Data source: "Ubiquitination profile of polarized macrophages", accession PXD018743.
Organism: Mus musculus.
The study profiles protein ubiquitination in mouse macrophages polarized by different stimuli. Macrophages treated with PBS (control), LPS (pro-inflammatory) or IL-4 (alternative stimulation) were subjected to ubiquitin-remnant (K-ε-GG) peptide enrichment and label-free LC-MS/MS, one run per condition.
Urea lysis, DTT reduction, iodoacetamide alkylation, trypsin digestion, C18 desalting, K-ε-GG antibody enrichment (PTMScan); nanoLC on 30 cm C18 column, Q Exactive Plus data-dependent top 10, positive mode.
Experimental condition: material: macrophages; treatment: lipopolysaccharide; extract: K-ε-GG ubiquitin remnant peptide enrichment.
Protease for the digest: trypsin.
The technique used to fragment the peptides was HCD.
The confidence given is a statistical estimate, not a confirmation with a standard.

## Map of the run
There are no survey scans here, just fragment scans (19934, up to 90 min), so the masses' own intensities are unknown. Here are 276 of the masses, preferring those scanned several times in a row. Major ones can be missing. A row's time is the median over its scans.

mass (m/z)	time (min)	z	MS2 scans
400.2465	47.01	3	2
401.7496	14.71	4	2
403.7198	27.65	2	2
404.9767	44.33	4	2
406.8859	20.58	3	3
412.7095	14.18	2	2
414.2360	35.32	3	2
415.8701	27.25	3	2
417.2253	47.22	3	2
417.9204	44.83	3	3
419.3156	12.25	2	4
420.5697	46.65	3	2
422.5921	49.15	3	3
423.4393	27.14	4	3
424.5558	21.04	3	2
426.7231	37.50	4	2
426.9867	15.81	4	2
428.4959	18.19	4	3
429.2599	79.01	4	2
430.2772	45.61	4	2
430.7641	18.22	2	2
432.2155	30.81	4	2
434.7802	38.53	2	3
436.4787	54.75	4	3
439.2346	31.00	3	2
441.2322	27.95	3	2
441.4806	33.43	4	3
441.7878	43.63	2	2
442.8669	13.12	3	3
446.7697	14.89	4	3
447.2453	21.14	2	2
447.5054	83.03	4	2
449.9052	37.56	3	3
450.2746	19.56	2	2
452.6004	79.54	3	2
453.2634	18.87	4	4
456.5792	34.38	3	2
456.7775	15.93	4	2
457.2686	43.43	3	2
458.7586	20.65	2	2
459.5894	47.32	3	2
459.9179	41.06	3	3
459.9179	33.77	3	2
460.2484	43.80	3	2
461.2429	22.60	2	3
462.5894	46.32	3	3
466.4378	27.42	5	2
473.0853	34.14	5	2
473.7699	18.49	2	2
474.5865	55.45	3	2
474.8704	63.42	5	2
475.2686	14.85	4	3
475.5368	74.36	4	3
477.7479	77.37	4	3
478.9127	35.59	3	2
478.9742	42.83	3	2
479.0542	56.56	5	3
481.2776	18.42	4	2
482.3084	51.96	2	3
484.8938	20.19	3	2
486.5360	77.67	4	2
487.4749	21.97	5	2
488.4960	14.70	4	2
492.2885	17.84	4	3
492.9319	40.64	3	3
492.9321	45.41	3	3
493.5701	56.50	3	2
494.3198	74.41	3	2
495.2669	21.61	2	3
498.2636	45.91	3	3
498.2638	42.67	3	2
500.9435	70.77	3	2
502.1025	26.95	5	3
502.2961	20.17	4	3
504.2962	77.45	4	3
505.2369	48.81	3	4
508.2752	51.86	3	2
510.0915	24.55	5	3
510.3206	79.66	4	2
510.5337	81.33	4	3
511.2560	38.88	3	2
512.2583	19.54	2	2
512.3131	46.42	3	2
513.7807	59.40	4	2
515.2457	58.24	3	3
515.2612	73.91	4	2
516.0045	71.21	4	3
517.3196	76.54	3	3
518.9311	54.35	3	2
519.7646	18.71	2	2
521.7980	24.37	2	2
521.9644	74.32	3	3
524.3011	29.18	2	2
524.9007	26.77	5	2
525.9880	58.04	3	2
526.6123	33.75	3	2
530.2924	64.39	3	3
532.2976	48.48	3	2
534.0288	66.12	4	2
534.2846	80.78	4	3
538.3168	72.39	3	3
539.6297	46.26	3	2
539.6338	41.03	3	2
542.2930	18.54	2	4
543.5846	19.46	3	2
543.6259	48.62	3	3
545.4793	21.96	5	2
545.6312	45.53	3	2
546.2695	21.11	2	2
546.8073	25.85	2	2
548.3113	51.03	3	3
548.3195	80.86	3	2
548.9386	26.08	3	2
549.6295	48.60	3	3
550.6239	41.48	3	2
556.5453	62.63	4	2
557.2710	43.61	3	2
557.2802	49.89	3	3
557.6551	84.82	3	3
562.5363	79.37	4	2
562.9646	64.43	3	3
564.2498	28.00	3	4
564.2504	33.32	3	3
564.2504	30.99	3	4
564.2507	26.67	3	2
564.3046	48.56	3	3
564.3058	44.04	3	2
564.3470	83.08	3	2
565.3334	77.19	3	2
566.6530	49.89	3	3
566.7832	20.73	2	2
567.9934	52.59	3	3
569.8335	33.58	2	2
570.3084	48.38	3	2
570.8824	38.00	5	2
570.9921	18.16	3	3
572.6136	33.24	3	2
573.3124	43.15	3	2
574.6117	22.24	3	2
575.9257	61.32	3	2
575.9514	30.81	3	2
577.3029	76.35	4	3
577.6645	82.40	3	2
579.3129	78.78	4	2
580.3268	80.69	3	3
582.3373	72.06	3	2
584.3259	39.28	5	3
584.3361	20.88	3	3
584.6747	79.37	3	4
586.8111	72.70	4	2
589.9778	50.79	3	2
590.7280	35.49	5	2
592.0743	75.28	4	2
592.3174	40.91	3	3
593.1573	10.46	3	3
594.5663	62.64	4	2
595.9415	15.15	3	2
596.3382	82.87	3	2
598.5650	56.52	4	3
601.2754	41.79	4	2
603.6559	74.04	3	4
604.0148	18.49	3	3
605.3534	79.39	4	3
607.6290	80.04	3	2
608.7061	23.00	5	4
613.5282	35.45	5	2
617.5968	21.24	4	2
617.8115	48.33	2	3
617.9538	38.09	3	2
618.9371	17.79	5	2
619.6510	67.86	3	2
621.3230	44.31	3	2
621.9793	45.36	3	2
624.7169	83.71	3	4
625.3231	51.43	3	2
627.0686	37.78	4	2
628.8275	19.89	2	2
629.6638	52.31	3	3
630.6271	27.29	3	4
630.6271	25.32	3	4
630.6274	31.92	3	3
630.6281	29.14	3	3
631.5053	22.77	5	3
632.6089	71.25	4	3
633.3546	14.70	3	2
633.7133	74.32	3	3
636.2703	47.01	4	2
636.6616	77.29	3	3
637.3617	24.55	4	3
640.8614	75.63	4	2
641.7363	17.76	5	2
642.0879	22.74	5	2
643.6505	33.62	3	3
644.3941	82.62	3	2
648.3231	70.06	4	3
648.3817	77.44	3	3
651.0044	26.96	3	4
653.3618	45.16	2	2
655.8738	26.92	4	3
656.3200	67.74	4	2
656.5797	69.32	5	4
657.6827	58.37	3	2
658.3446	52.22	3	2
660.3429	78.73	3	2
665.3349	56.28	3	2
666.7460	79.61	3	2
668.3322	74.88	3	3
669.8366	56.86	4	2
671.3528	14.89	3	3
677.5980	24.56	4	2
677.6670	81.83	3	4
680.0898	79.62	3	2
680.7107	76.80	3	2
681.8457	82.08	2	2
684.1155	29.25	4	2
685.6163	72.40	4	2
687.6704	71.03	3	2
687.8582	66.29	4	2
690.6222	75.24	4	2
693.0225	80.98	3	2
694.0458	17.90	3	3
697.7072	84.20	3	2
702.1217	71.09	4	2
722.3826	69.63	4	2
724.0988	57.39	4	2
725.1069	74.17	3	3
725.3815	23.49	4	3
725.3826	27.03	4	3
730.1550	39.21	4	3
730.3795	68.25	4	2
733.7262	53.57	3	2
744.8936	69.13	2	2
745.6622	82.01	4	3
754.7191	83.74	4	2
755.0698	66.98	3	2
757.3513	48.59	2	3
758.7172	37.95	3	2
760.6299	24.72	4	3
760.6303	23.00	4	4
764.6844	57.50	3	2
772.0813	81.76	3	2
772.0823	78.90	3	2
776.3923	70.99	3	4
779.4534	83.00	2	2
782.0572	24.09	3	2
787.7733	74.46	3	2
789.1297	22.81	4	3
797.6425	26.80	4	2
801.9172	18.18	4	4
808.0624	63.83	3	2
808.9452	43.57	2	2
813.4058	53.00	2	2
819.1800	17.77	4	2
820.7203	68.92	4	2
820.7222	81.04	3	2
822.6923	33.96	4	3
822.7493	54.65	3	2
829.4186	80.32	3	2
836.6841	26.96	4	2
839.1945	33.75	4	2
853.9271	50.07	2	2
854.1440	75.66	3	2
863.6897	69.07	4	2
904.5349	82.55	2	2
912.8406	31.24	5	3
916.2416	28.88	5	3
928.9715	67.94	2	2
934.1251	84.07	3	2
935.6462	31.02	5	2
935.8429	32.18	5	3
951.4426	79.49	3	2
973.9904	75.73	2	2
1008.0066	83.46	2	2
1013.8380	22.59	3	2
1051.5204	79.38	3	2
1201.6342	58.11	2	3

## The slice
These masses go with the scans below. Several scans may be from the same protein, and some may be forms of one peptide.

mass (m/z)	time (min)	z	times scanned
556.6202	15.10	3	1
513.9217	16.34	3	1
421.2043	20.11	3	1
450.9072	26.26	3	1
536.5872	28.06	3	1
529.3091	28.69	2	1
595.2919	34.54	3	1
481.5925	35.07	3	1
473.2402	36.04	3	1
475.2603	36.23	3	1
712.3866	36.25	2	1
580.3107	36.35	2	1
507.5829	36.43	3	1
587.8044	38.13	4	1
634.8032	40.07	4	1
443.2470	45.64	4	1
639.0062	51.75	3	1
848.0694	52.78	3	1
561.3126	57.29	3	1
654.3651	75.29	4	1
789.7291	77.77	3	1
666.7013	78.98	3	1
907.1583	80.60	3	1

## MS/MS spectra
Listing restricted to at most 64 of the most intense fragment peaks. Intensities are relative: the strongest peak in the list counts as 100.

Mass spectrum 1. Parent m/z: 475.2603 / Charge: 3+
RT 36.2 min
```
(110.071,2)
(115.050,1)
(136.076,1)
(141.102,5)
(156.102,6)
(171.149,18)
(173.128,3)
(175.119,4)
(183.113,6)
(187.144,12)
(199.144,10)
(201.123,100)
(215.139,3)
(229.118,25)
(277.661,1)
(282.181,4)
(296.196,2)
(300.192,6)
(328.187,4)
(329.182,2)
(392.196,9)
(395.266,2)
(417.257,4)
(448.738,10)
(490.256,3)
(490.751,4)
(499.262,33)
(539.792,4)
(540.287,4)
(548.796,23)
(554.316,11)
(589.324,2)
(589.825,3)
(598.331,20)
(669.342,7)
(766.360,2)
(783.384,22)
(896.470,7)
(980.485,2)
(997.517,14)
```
Best hit: DIVVTINDHK[GG]R [99%]
Interpreted peaks:
110.07: H immonium
171.15: int. VV-CO
175.12: y1
187.14: int. TI-CO
199.14: int. VV
201.12: a2
215.14: int. TI
229.12: b2
277.66: y3++
300.19: a3
328.19: b3
329.18: int. TIN
392.20: y5++
417.26: y2
448.74: y6++
490.26: y7-H2O++
490.75: y7-NH3++
499.26: y7++
539.79: y8-H2O++
540.29: y8-NH3++
548.80: y8++
554.32: y3
589.32: y9-H2O++
589.83: y9-H2O++ isotope
598.33: y9++
669.34: y4
766.36: y5-NH3
783.38: y5
896.47: y6
980.49: y7-NH3
997.52: y7

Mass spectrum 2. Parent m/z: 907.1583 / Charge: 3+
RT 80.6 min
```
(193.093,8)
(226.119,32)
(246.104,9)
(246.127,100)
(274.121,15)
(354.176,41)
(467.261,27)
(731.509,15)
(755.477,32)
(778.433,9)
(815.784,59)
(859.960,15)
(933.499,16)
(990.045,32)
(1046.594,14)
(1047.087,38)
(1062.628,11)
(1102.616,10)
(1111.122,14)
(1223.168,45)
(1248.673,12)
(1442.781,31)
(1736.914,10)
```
Best hit: not identified

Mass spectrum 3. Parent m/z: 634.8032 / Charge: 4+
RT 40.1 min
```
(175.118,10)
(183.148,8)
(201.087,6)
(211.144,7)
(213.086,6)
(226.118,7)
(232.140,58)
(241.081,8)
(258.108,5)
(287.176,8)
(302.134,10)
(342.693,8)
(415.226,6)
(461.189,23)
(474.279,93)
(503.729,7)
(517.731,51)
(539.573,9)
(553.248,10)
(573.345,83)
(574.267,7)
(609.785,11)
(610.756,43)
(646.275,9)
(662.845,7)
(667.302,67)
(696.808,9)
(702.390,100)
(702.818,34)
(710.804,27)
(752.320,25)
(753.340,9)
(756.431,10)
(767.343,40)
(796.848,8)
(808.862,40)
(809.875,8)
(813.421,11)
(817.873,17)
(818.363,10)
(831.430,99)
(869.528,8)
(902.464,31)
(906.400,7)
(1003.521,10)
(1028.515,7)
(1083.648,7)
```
Best hit: LPQEEGDHQIADAETAEEVK[GG]GR [99%]
Interpreted peaks:
175.12: y1
183.15: a2
201.09: int. AE
211.14: b2
226.12: int. PQ
232.14: y2
258.11: int. QE
287.18: y4++
302.13: int. AET
342.69: y5-H2O++
474.28: y3
517.73: b9++
573.35: y4
574.27: b10++
609.79: b11++
667.30: b12++
702.39: y5
702.82: b13++
752.32: b7-NH3
767.34: b14++
808.86: b15-H2O++
813.42: y6-H2O
817.87: b15++
831.43: y6
902.46: y7
906.40: b8
1003.52: y8

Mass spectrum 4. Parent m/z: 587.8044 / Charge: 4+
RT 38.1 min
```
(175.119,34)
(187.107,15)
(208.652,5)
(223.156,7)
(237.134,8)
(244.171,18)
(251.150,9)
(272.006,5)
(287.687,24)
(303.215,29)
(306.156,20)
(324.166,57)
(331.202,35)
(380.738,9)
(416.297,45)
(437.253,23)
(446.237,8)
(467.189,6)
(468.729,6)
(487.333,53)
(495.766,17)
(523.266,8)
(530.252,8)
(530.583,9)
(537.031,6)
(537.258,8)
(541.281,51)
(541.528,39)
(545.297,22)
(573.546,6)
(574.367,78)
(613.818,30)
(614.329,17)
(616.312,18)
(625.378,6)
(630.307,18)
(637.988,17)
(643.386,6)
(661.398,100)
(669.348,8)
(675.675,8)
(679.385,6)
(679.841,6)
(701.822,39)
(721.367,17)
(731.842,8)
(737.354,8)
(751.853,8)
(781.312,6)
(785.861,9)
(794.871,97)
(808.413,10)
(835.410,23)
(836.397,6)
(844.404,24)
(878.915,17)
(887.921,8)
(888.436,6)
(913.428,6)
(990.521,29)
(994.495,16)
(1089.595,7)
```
Best hit: SVHLK[GG]EGEQHVDDVSSALKR [99%]
Interpreted peaks:
175.12: y1
187.11: b2
208.65: y3++
223.16: int. HL-CO
237.13: int. VH
244.17: y4++
251.15: int. HL
287.69: y5++
303.22: y2
306.16: b3-H2O
324.17: b3
331.20: y6++
380.74: y7++
416.30: y3
437.25: b4
467.19: int. HVDD
487.33: y4
495.77: y9++
530.25: b13+++
530.58: b13+++ isotope
541.28: y18++++
541.53: y18++++ isotope
545.30: y10++
574.37: y5
630.31: b10++
637.99: y16+++
643.39: y6-H2O
661.40: y6
669.35: y12-NH3++
675.68: y17+++
679.39: b5
679.84: b11++
721.37: y18+++
737.35: b12++
785.86: b13-H2O++
794.87: b13++
835.41: y15++
844.40: b14++
878.92: b15-H2O++
887.92: b15++
990.52: y9
994.50: b8
1089.60: y10

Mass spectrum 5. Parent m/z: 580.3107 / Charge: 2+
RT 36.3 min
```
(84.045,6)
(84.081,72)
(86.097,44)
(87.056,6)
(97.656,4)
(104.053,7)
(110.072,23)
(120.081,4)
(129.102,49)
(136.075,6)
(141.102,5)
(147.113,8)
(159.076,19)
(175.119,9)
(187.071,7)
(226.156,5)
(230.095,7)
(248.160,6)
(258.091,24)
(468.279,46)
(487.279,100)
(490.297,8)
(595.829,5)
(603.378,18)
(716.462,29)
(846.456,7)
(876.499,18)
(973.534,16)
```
Best hit: DAPC[Carbamidomethyl]LLK[GG]TK [99%]
Interpreted peaks:
84.08: K-NH3 immonium
86.10: L/I immonium
129.10: y1-H2O
147.11: y1
159.08: a2
187.07: b2
230.10: int. PC[Carbamidomethyl]-CO
248.16: y2
258.09: int. PC[Carbamidomethyl]
487.28: y7++
490.30: y3
603.38: y4
716.46: y5
876.50: y6

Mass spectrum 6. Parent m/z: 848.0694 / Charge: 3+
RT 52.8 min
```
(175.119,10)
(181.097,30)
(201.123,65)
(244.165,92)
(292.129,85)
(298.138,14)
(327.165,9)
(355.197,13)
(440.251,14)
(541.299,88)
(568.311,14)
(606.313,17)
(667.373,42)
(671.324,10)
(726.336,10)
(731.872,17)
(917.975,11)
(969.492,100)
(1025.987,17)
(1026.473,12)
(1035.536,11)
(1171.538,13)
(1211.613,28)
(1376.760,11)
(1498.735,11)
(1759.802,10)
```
Best hit: TVYQYQC[Carbamidomethyl]TTWK[GG]GEELPAEPK [90%]
Interpreted peaks:
201.12: b2
244.17: y2
292.13: int. YQ
298.14: int. PAE
355.20: y3-H2O
541.30: y5
606.31: y10++
969.49: y9
1025.99: y16++
1171.54: y18++
1211.61: y10
1498.74: y12
1759.80: b13

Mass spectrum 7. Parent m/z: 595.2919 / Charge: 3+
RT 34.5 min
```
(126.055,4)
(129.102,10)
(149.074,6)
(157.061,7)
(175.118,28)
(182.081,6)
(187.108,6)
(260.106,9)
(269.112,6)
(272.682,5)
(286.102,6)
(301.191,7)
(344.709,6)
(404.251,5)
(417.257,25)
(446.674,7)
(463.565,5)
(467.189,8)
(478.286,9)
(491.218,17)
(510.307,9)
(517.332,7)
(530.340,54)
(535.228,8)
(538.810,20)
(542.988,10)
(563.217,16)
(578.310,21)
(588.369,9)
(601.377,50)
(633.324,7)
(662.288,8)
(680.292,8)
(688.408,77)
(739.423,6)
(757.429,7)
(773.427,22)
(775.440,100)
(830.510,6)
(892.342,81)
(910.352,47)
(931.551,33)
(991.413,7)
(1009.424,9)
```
Best hit: EGEQHVDDVSSALK[GG]R [99%]
Interpreted peaks:
175.12: y1
187.11: int. VS
301.19: y4++
344.71: y5++
417.26: y2
446.67: b8-H2O++
467.19: int. HVDD
530.34: y3
563.22: b5-H2O
601.38: y4
662.29: b6-H2O
680.29: b6
688.41: y5
757.43: y6-H2O
775.44: y6
892.34: b8-H2O
910.35: b8
991.41: b9-H2O
1009.42: b9

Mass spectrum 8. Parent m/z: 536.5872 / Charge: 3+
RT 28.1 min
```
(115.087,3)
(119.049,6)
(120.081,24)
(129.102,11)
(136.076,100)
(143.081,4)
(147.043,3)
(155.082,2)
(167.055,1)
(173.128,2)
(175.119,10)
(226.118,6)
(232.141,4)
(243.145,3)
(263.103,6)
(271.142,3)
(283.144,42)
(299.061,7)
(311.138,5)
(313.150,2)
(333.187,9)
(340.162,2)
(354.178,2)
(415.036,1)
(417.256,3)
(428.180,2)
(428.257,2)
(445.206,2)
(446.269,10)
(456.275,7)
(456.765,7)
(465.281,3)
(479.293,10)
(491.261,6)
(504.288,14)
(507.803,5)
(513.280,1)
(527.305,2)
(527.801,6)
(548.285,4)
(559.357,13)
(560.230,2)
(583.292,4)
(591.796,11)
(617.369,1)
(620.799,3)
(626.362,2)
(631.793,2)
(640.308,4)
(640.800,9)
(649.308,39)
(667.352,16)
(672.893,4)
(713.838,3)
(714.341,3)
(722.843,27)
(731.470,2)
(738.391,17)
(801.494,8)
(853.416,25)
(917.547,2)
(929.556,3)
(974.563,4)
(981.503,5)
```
Best hit: YFDSNKDAYSK[GG]R [99%]
Interpreted peaks:
120.08: F immonium
136.08: Y immonium
175.12: y1
243.15: int. NK
263.10: int. FD
283.14: a2
311.14: b2
417.26: y2
445.21: int. DSNK
491.26: y7++
504.29: y3
548.29: y8++
591.80: y9++
640.31: y10-H2O++
640.80: y10-NH3++
649.31: y10++
667.35: y4
713.84: y11-H2O++
714.34: y11-H2O++ isotope
722.84: y11++
738.39: y5
853.42: y6
981.50: y7

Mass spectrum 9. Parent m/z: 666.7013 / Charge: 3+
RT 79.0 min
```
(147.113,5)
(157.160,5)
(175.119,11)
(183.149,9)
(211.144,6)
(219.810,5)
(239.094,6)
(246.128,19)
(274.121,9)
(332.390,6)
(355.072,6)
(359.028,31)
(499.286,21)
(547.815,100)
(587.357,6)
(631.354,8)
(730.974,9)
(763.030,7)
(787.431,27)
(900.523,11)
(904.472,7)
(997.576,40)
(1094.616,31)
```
Best hit: C[Carbamidomethyl]IAK[GG]AFVPPLAEDLLAR [90%]
Interpreted peaks:
175.12: y1
183.15: int. PL-CO
211.14: int. PL
246.13: a2
274.12: b2
499.29: y9++
547.82: y10++
587.36: y5
787.43: y7
900.52: y8
904.47: b7
997.58: y9
1094.62: y10

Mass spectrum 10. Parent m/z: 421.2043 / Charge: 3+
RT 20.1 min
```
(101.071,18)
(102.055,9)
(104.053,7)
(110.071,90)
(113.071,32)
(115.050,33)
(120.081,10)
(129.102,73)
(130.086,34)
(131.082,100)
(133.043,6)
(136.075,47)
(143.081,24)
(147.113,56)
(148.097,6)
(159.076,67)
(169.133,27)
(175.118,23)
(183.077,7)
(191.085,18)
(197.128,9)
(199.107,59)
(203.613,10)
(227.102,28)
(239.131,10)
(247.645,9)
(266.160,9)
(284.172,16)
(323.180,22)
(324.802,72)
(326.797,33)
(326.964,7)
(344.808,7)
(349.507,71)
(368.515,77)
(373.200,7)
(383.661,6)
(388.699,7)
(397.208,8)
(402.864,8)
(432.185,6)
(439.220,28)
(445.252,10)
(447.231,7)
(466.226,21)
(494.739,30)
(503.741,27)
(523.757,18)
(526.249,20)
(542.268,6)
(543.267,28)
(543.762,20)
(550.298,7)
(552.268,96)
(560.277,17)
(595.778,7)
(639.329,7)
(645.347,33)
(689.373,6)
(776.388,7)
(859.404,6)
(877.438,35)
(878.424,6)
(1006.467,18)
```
Best hit: ASPEGMK[GG]YHK [99%]
Interpreted peaks:
102.06: E immonium
104.05: M immonium
110.07: H immonium
129.10: y1-H2O
130.09: y1-NH3
131.08: a2
136.08: Y immonium
147.11: y1
159.08: b2
199.11: int. PE-CO
227.10: int. PE
266.16: y2-H2O
284.17: y2
368.52: y8+++
439.22: y6++
447.23: y3
494.74: y7-H2O++
503.74: y7++
543.27: y8-H2O++
543.76: y8-NH3++
552.27: y8++
595.78: y9++
689.37: y4
877.44: y6
1006.47: y7

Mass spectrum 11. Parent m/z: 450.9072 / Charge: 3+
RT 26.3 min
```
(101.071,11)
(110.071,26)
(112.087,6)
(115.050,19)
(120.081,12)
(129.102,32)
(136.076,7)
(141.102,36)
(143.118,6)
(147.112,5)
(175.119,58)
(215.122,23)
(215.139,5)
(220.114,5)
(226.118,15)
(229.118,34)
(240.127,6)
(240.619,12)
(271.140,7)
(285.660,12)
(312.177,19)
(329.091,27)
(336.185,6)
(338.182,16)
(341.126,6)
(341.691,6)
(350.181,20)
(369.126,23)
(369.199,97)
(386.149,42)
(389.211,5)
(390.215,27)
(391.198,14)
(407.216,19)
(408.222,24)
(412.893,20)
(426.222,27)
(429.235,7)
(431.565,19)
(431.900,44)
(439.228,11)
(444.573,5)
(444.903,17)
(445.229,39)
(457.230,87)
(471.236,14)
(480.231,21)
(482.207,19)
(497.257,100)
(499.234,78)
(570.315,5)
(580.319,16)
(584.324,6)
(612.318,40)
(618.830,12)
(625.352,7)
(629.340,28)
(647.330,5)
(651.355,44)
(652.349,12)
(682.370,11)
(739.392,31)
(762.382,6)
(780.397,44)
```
Best hit: RYHLEAK[GG]YR at M+1 [99%]
Interpreted peaks:
110.07: H immonium
112.09: R-NH3 immonium
136.08: Y immonium
175.12: y1
220.11: b3-H2O++
229.12: b3++
285.66: b4++
338.18: y2
350.18: b5++
429.24: a3
444.57: prec-H2O+++
457.23: b3
570.32: b4
580.32: y3
651.36: y4
762.38: y5-H2O
780.40: y5

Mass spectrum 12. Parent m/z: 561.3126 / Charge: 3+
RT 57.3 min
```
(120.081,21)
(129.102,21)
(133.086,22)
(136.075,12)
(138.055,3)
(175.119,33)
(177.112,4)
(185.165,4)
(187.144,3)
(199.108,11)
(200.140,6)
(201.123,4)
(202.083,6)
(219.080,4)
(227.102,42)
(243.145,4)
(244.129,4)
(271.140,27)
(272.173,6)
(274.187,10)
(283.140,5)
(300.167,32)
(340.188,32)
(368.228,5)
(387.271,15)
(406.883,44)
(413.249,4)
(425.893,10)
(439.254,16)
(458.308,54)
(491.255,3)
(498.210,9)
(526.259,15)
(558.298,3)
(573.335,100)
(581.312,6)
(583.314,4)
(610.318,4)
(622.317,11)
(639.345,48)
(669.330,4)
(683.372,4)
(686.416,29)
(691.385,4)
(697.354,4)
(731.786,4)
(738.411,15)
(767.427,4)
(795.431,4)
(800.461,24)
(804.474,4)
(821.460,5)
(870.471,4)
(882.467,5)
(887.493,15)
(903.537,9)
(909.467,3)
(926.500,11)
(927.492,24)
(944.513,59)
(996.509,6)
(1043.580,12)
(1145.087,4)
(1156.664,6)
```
Best hit: GK[GG]PEIVGSNLDALVR [99%]
Interpreted peaks:
175.12: y1
199.11: int. PE-CO
202.08: int. SN
227.10: int. PE
244.13: int. VGS
272.17: a2
274.19: y2
283.14: b2-NH3
300.17: b2
340.19: int. PEI
387.27: y3
439.25: int. PEIV
458.31: y4
526.26: b4
573.34: y5
622.32: b5-NH3
639.35: b5
683.37: y13-NH3++
686.42: y6
738.41: b6
795.43: b7
800.46: y7
870.47: y8-NH3
882.47: b8
887.49: y8
926.50: y9-H2O
927.49: y9-NH3
944.51: y9
996.51: b9
1043.58: y10
1156.66: y11

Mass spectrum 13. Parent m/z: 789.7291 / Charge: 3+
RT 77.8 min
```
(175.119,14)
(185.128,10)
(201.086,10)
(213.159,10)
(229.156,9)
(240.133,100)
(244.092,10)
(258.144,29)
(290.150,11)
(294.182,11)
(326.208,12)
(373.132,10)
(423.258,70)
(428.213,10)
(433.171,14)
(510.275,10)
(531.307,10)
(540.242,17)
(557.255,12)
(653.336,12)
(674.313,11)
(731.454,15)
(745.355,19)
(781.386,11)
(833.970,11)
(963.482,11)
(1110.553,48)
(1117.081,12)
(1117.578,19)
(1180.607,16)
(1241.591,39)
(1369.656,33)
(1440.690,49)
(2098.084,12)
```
Best hit: GTVLAEDQLAQMSK[GG]QLDMFK [90%]
Interpreted peaks:
185.13: int. LA
201.09: int. AE
213.16: int. VL
240.13: b3-H2O
244.09: int. DQ
258.14: b3
294.18: y2
373.13: int. EDQ
428.21: int. DQLA
540.24: y4
653.34: y5
781.39: y6
1110.55: y8
1241.59: y9
1369.66: y10
1440.69: y11

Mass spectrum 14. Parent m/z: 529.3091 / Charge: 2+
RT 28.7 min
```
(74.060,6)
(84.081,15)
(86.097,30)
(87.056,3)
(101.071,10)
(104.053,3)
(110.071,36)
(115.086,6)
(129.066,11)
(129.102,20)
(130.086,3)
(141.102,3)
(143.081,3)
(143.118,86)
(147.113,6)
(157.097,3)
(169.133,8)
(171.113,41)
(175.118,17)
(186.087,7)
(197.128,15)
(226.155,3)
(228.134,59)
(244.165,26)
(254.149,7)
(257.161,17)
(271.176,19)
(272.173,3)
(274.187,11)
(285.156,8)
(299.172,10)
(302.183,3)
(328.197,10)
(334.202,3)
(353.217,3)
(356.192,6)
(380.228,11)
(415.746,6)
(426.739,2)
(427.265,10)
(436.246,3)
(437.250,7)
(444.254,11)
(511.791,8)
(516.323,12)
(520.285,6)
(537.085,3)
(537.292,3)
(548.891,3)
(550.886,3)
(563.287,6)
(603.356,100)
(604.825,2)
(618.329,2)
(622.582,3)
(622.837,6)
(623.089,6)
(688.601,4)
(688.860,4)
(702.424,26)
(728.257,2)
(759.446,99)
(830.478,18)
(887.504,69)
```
Best hit: GLGAGVSK[GG]VR [99%]
Interpreted peaks:
86.10: L/I immonium
101.07: int. GA-CO
129.07: int. GA
129.10: int. GV-CO
143.12: a2
157.10: int. GV
171.11: b2
175.12: y1
186.09: int. GAG
228.13: b3
257.16: y2-NH3
271.18: a4
274.19: y2
285.16: int. GAGV
299.17: b4
328.20: a5
356.19: b5
380.23: y6++
415.75: y7++
437.25: b6-H2O
444.25: y8++
516.32: y3
603.36: y4
702.42: y5
759.45: y6
830.48: y7
887.50: y8

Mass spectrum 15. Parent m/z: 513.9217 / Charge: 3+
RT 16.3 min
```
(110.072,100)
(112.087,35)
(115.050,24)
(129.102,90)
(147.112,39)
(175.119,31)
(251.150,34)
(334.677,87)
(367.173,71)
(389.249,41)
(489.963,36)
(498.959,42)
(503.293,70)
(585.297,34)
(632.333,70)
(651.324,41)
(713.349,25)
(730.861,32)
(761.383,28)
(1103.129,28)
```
Best hit: TQHIGNQEENK[GG]K [99%]
Interpreted peaks:
110.07: H immonium
129.10: y1-H2O
147.11: y1
251.15: int. HI
367.17: b3
389.25: y2
503.29: y3
632.33: y4
651.32: b6
761.38: y5

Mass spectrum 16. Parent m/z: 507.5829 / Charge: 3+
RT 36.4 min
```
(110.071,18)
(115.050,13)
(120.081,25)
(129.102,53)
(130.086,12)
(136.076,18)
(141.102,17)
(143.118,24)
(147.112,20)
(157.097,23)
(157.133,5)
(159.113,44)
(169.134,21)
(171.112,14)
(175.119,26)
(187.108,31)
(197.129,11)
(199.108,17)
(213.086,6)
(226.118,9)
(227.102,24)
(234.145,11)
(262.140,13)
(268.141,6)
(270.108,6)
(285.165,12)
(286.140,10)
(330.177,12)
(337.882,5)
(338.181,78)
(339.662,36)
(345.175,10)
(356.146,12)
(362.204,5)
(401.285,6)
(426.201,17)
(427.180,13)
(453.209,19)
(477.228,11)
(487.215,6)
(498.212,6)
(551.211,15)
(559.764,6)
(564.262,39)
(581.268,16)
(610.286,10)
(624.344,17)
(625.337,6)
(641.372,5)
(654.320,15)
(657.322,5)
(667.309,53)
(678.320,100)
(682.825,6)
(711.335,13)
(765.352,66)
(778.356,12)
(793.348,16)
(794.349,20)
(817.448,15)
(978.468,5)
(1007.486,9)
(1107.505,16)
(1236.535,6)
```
Best hit: VGLDEK[GG]SPQDYR [99%]
Interpreted peaks:
129.10: a2
136.08: Y immonium
157.10: b2
175.12: y1
286.14: int. GLD
338.18: y2
339.66: y5++
453.21: y3
487.22: int. DEK[GG]
559.76: y8-H2O++
581.27: y4
678.32: y5
682.83: y10++
711.34: y11++
765.35: y6
1007.49: y7

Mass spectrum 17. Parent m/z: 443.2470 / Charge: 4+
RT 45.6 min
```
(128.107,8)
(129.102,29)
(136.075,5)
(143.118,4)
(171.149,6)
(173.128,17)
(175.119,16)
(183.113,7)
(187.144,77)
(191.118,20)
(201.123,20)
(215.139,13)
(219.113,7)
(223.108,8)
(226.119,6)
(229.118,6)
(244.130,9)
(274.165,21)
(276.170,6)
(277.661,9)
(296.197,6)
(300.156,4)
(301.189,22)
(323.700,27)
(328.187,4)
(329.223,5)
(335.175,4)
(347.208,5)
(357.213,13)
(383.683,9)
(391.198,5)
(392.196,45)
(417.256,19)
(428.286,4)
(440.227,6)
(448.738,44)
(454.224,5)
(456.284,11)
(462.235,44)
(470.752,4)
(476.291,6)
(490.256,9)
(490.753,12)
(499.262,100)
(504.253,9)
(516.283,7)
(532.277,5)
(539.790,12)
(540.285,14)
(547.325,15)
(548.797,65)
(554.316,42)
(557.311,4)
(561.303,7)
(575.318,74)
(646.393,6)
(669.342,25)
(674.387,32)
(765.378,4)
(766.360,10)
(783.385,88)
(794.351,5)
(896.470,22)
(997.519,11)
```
Relative to scan 1, this peptide measures about 346.20 Da heavier. Shared peaks include scan 1's y4, y5, y5++, y6, y6++, y7, y7++ and y8++. Moved by the same mass: that scan's b2 to 575.32 (b5 here), b3 to 674.39 (b6 here).
Best hit: AFKDIVVTINDHK[GG]R [99%]
Interpreted peaks:
173.13: int. VT-CO
175.12: y1
183.11: int. VT-H2O
187.14: int. TI-CO
191.12: a2
201.12: int. VT
215.14: int. TI
219.11: b2
223.11: b4-NH3++
229.12: int. DI
244.13: int. KD
276.17: int. FK
277.66: y3++
328.19: int. DIV
335.18: y4++
347.21: b3
357.21: int. KDI
383.68: y5-NH3++
391.20: int. FKD
392.20: y5++
417.26: y2
440.23: y6-NH3++
448.74: y6++
456.28: int. KDIV
462.24: b4
490.26: y7-H2O++
490.75: y7-NH3++
499.26: y7++
539.79: y8-H2O++
540.29: y8-NH3++
547.33: a5
548.80: y8++
554.32: y3
557.31: b5-H2O
575.32: b5
646.39: a6
669.34: y4
674.39: b6
765.38: y5-H2O
766.36: y5-NH3
783.39: y5
896.47: y6
997.52: y7

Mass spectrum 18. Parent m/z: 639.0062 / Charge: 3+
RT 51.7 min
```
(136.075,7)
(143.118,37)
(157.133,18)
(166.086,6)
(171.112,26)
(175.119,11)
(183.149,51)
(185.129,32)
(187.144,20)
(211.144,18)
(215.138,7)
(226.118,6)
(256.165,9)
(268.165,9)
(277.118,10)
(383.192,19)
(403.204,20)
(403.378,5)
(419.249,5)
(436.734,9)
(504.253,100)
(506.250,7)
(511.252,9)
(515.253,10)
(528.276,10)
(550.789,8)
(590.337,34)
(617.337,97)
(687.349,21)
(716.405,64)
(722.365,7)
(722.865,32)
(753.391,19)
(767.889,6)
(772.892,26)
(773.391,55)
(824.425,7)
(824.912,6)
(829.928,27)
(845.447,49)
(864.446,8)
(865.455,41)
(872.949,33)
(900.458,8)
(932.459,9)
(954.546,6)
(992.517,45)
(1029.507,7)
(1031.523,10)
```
Best hit: VAPIGDQK[GG]FEVITNNR [99%]
Interpreted peaks:
143.12: a2
171.11: b2
175.12: y1
183.15: int. PI-CO
187.14: int. IT-CO
211.14: int. PI
215.14: int. IT
268.17: b3
277.12: int. FE
383.19: int. PIGD
403.20: y3
504.25: y4
511.25: int. PIGDQ
617.34: y5
716.41: y6
753.39: int. PIGDQK[GG]
767.89: y12++
824.43: y13++
845.45: y7
864.45: y14-NH3++
872.95: y14++
992.52: y8

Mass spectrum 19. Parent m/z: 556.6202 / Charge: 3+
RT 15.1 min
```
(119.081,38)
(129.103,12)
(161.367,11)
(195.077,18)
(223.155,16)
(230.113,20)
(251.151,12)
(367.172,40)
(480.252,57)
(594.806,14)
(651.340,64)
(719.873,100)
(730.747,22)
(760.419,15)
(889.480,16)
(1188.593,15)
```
Best hit: TQHIGNQEENKK[GG]K [45%]; alternatively TQHIGNQEENK[GG]KK [40%]
The peaks do not settle the modification site.
Interpreted peaks under the best match:
129.10: y1-H2O
223.16: int. HI-CO
230.11: b2
251.15: int. HI
367.17: b3
480.25: b4
594.81: y9++
651.34: y10++
719.87: y11++
760.42: y5
889.48: y6
1188.59: y9

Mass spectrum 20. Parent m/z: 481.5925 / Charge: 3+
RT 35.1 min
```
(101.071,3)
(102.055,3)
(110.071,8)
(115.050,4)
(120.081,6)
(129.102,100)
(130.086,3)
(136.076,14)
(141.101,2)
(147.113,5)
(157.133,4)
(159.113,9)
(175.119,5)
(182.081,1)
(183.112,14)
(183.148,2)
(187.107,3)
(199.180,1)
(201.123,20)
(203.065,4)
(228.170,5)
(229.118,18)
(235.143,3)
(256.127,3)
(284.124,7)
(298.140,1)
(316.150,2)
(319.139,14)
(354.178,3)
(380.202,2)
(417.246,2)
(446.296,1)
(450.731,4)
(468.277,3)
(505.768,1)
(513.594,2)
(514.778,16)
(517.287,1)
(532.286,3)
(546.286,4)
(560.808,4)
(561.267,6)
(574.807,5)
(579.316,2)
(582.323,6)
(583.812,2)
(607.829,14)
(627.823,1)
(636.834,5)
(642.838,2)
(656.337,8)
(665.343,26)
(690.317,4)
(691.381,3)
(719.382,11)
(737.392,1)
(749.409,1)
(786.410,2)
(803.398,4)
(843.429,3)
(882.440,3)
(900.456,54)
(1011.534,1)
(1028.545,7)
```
Best hit: LDSVKPLEK[GG]HY [99%]
Interpreted peaks:
102.06: E immonium
110.07: H immonium
136.08: Y immonium
159.11: int. SV-CO
182.08: y1
187.11: int. SV
201.12: a2
203.07: int. DS
228.17: int. VK
229.12: b2
298.14: b3-H2O
316.15: b3
319.14: y2
380.20: int. K[GG]H
450.73: y6++
468.28: int. KPLE
514.78: y7++
582.32: int. PLEK[GG]
607.83: y9++
656.34: y10-H2O++
665.34: y10++
690.32: y4
719.38: int. PLEK[GG]H
803.40: y5
882.44: y6-H2O
900.46: y6
1028.55: y7

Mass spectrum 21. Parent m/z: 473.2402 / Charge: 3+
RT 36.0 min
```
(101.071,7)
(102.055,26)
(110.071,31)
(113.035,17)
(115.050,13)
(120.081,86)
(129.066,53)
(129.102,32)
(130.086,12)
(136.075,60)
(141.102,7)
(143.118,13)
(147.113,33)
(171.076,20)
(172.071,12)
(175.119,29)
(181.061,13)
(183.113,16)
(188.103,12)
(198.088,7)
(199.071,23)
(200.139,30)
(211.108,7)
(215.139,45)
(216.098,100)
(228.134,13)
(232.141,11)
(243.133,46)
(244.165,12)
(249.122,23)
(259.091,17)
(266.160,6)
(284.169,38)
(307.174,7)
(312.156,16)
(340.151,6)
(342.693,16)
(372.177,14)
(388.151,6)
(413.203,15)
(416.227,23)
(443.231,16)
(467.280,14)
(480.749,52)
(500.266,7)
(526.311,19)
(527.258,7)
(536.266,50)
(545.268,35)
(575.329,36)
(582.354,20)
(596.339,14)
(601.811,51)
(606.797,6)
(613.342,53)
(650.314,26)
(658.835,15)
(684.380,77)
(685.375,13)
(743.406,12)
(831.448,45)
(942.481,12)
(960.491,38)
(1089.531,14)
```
Best hit: TNLEEFASK[GG]HK [99%]
Interpreted peaks:
102.06: E immonium
110.07: H immonium
120.08: F immonium
129.10: y1-H2O
130.09: y1-NH3
147.11: y1
188.10: a2
198.09: b2-H2O
199.07: b2-NH3
200.14: int. NL-CO
215.14: int. LE-CO
216.10: b2
228.13: int. NL
243.13: int. LE
259.09: int. EE
266.16: y2-H2O
284.17: y2
307.17: y4++
312.16: b3-NH3
342.69: y5++
372.18: int. LEE
416.23: y6++
480.75: y7++
526.31: y3
536.27: y8-H2O++
545.27: y8++
601.81: y9++
613.34: y4
650.31: y10-NH3++
658.84: y10++
684.38: y5
831.45: y6
942.48: y7-H2O
960.49: y7
1089.53: y8

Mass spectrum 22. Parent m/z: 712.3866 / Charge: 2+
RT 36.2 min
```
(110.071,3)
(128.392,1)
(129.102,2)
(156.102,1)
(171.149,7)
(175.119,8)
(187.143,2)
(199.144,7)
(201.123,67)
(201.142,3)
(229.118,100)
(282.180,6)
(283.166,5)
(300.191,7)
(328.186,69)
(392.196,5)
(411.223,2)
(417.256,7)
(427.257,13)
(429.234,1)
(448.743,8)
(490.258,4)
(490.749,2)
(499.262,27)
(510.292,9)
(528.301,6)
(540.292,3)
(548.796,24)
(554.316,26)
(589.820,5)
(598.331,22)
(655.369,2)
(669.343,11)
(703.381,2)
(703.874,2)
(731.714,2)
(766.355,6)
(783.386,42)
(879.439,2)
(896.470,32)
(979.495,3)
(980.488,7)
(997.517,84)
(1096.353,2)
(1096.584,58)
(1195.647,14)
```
Same neutral mass as scan 1, at another charge and at about the same time. Shared peaks include scan 1's y5, y5++, y6, y6++, y7, y7++, y8++ and y9++.
Best hit: DIVVTINDHK[GG]R [99%]
Interpreted peaks:
110.07: H immonium
171.15: int. VV-CO
175.12: y1
199.14: int. VV
201.12: a2
229.12: b2
300.19: a3
328.19: b3
392.20: y5++
417.26: y2
427.26: b4
448.74: y6++
490.26: y7-H2O++
490.75: y7-NH3++
499.26: y7++
510.29: b5-H2O
528.30: b5
548.80: y8++
554.32: y3
589.82: y9-NH3++
598.33: y9++
669.34: y4
703.38: prec-H2O++
703.87: prec-NH3++
766.36: y5-NH3
783.39: y5
879.44: y6-NH3
896.47: y6
980.49: y7-NH3
997.52: y7
1096.58: y8
1195.65: y9

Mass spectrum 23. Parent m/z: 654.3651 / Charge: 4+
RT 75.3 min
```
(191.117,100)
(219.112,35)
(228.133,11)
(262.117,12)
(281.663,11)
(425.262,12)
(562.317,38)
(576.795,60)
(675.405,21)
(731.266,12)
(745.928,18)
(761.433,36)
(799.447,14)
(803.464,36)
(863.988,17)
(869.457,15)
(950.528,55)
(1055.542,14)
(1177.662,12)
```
Best hit: AFNSQQLVHVTVINLFQLHHLR [90%]
Interpreted peaks:
191.12: a2
219.11: b2
228.13: int. IN
262.12: int. FN
281.66: y4++
425.26: y3
562.32: y4
675.41: y5
745.93: y12++
761.43: y19+++
799.45: y20+++
803.46: y6
863.99: y14++
950.53: y7
1177.66: y9

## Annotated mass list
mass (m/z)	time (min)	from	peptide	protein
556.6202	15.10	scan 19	TQHIGNQEENKK[GG]K (site uncertain)	Ptprc
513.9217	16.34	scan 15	TQHIGNQEENK[GG]K	Ptprc
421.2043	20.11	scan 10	ASPEGMK[GG]YHK	Ptprc
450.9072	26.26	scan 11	RYHLEAK[GG]YR at M+1	Arap1
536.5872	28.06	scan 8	YFDSNKDAYSK[GG]R	Arap1
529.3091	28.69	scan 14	GLGAGVSK[GG]VR	Arap1
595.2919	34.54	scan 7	EGEQHVDDVSSALK[GG]R	Arap1
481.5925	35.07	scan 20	LDSVKPLEK[GG]HY	Arap1
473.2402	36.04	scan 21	TNLEEFASK[GG]HK	Snf8
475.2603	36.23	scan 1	DIVVTINDHK[GG]R	Ptprc
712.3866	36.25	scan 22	DIVVTINDHK[GG]R	Ptprc
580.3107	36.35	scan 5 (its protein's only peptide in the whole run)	DAPC[Carbamidomethyl]LLK[GG]TK	Os9 (rests on one peptide)
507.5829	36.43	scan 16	VGLDEK[GG]SPQDYR	Ncapd2
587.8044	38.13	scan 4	SVHLK[GG]EGEQHVDDVSSALKR	Arap1
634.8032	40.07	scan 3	LPQEEGDHQIADAETAEEVK[GG]GR	Ncapd2
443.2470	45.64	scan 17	AFKDIVVTINDHK[GG]R	Ptprc
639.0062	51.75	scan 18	VAPIGDQK[GG]FEVITNNR	Arap1
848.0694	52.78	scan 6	TVYQYQC[Carbamidomethyl]TTWK[GG]GEELPAEPK	Ptprc
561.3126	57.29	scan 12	GK[GG]PEIVGSNLDALVR	Ncapd2
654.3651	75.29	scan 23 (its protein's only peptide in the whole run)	AFNSQQLVHVTVINLFQLHHLR	Smg7 (rests on one peptide)
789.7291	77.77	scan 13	GTVLAEDQLAQMSK[GG]QLDMFK	Snf8
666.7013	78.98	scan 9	C[Carbamidomethyl]IAK[GG]AFVPPLAEDLLAR	Arap1
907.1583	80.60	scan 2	unassigned	-

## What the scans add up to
- Scans 1, 6, 10, 15, 17, 19 and 22: 6 peptides of Receptor-type tyrosine-protein phosphatase C (Ptprc, P06800). These scans cover residues 764-777, 948-960, 1105-1124 and 1140-1149 of its 1293 residues.
- Scans 3, 12 and 16: 3 peptides of Condensin complex subunit 1 (Ncapd2, Q8K2Z4). These scans cover residues 496-517 and 774-800 of its 1392 residues.
- Scans 4, 7, 8, 9, 11, 14, 18 and 20: 8 peptides of Arf-GAP with Rho-GAP domain, ANK repeat and PH domain-containing protein 1 (Arap1, Q4LDD4). These scans cover residues 361-372, 382-397, 581-590, 639-647, 729-739, 846-862 and 1016-1035 of its 1452 residues.
- Scans 13 and 21: 2 peptides of Vacuolar-sorting protein SNF8 (Snf8, Q9CZ28). These scans cover residues 25-55 of its 258 residues.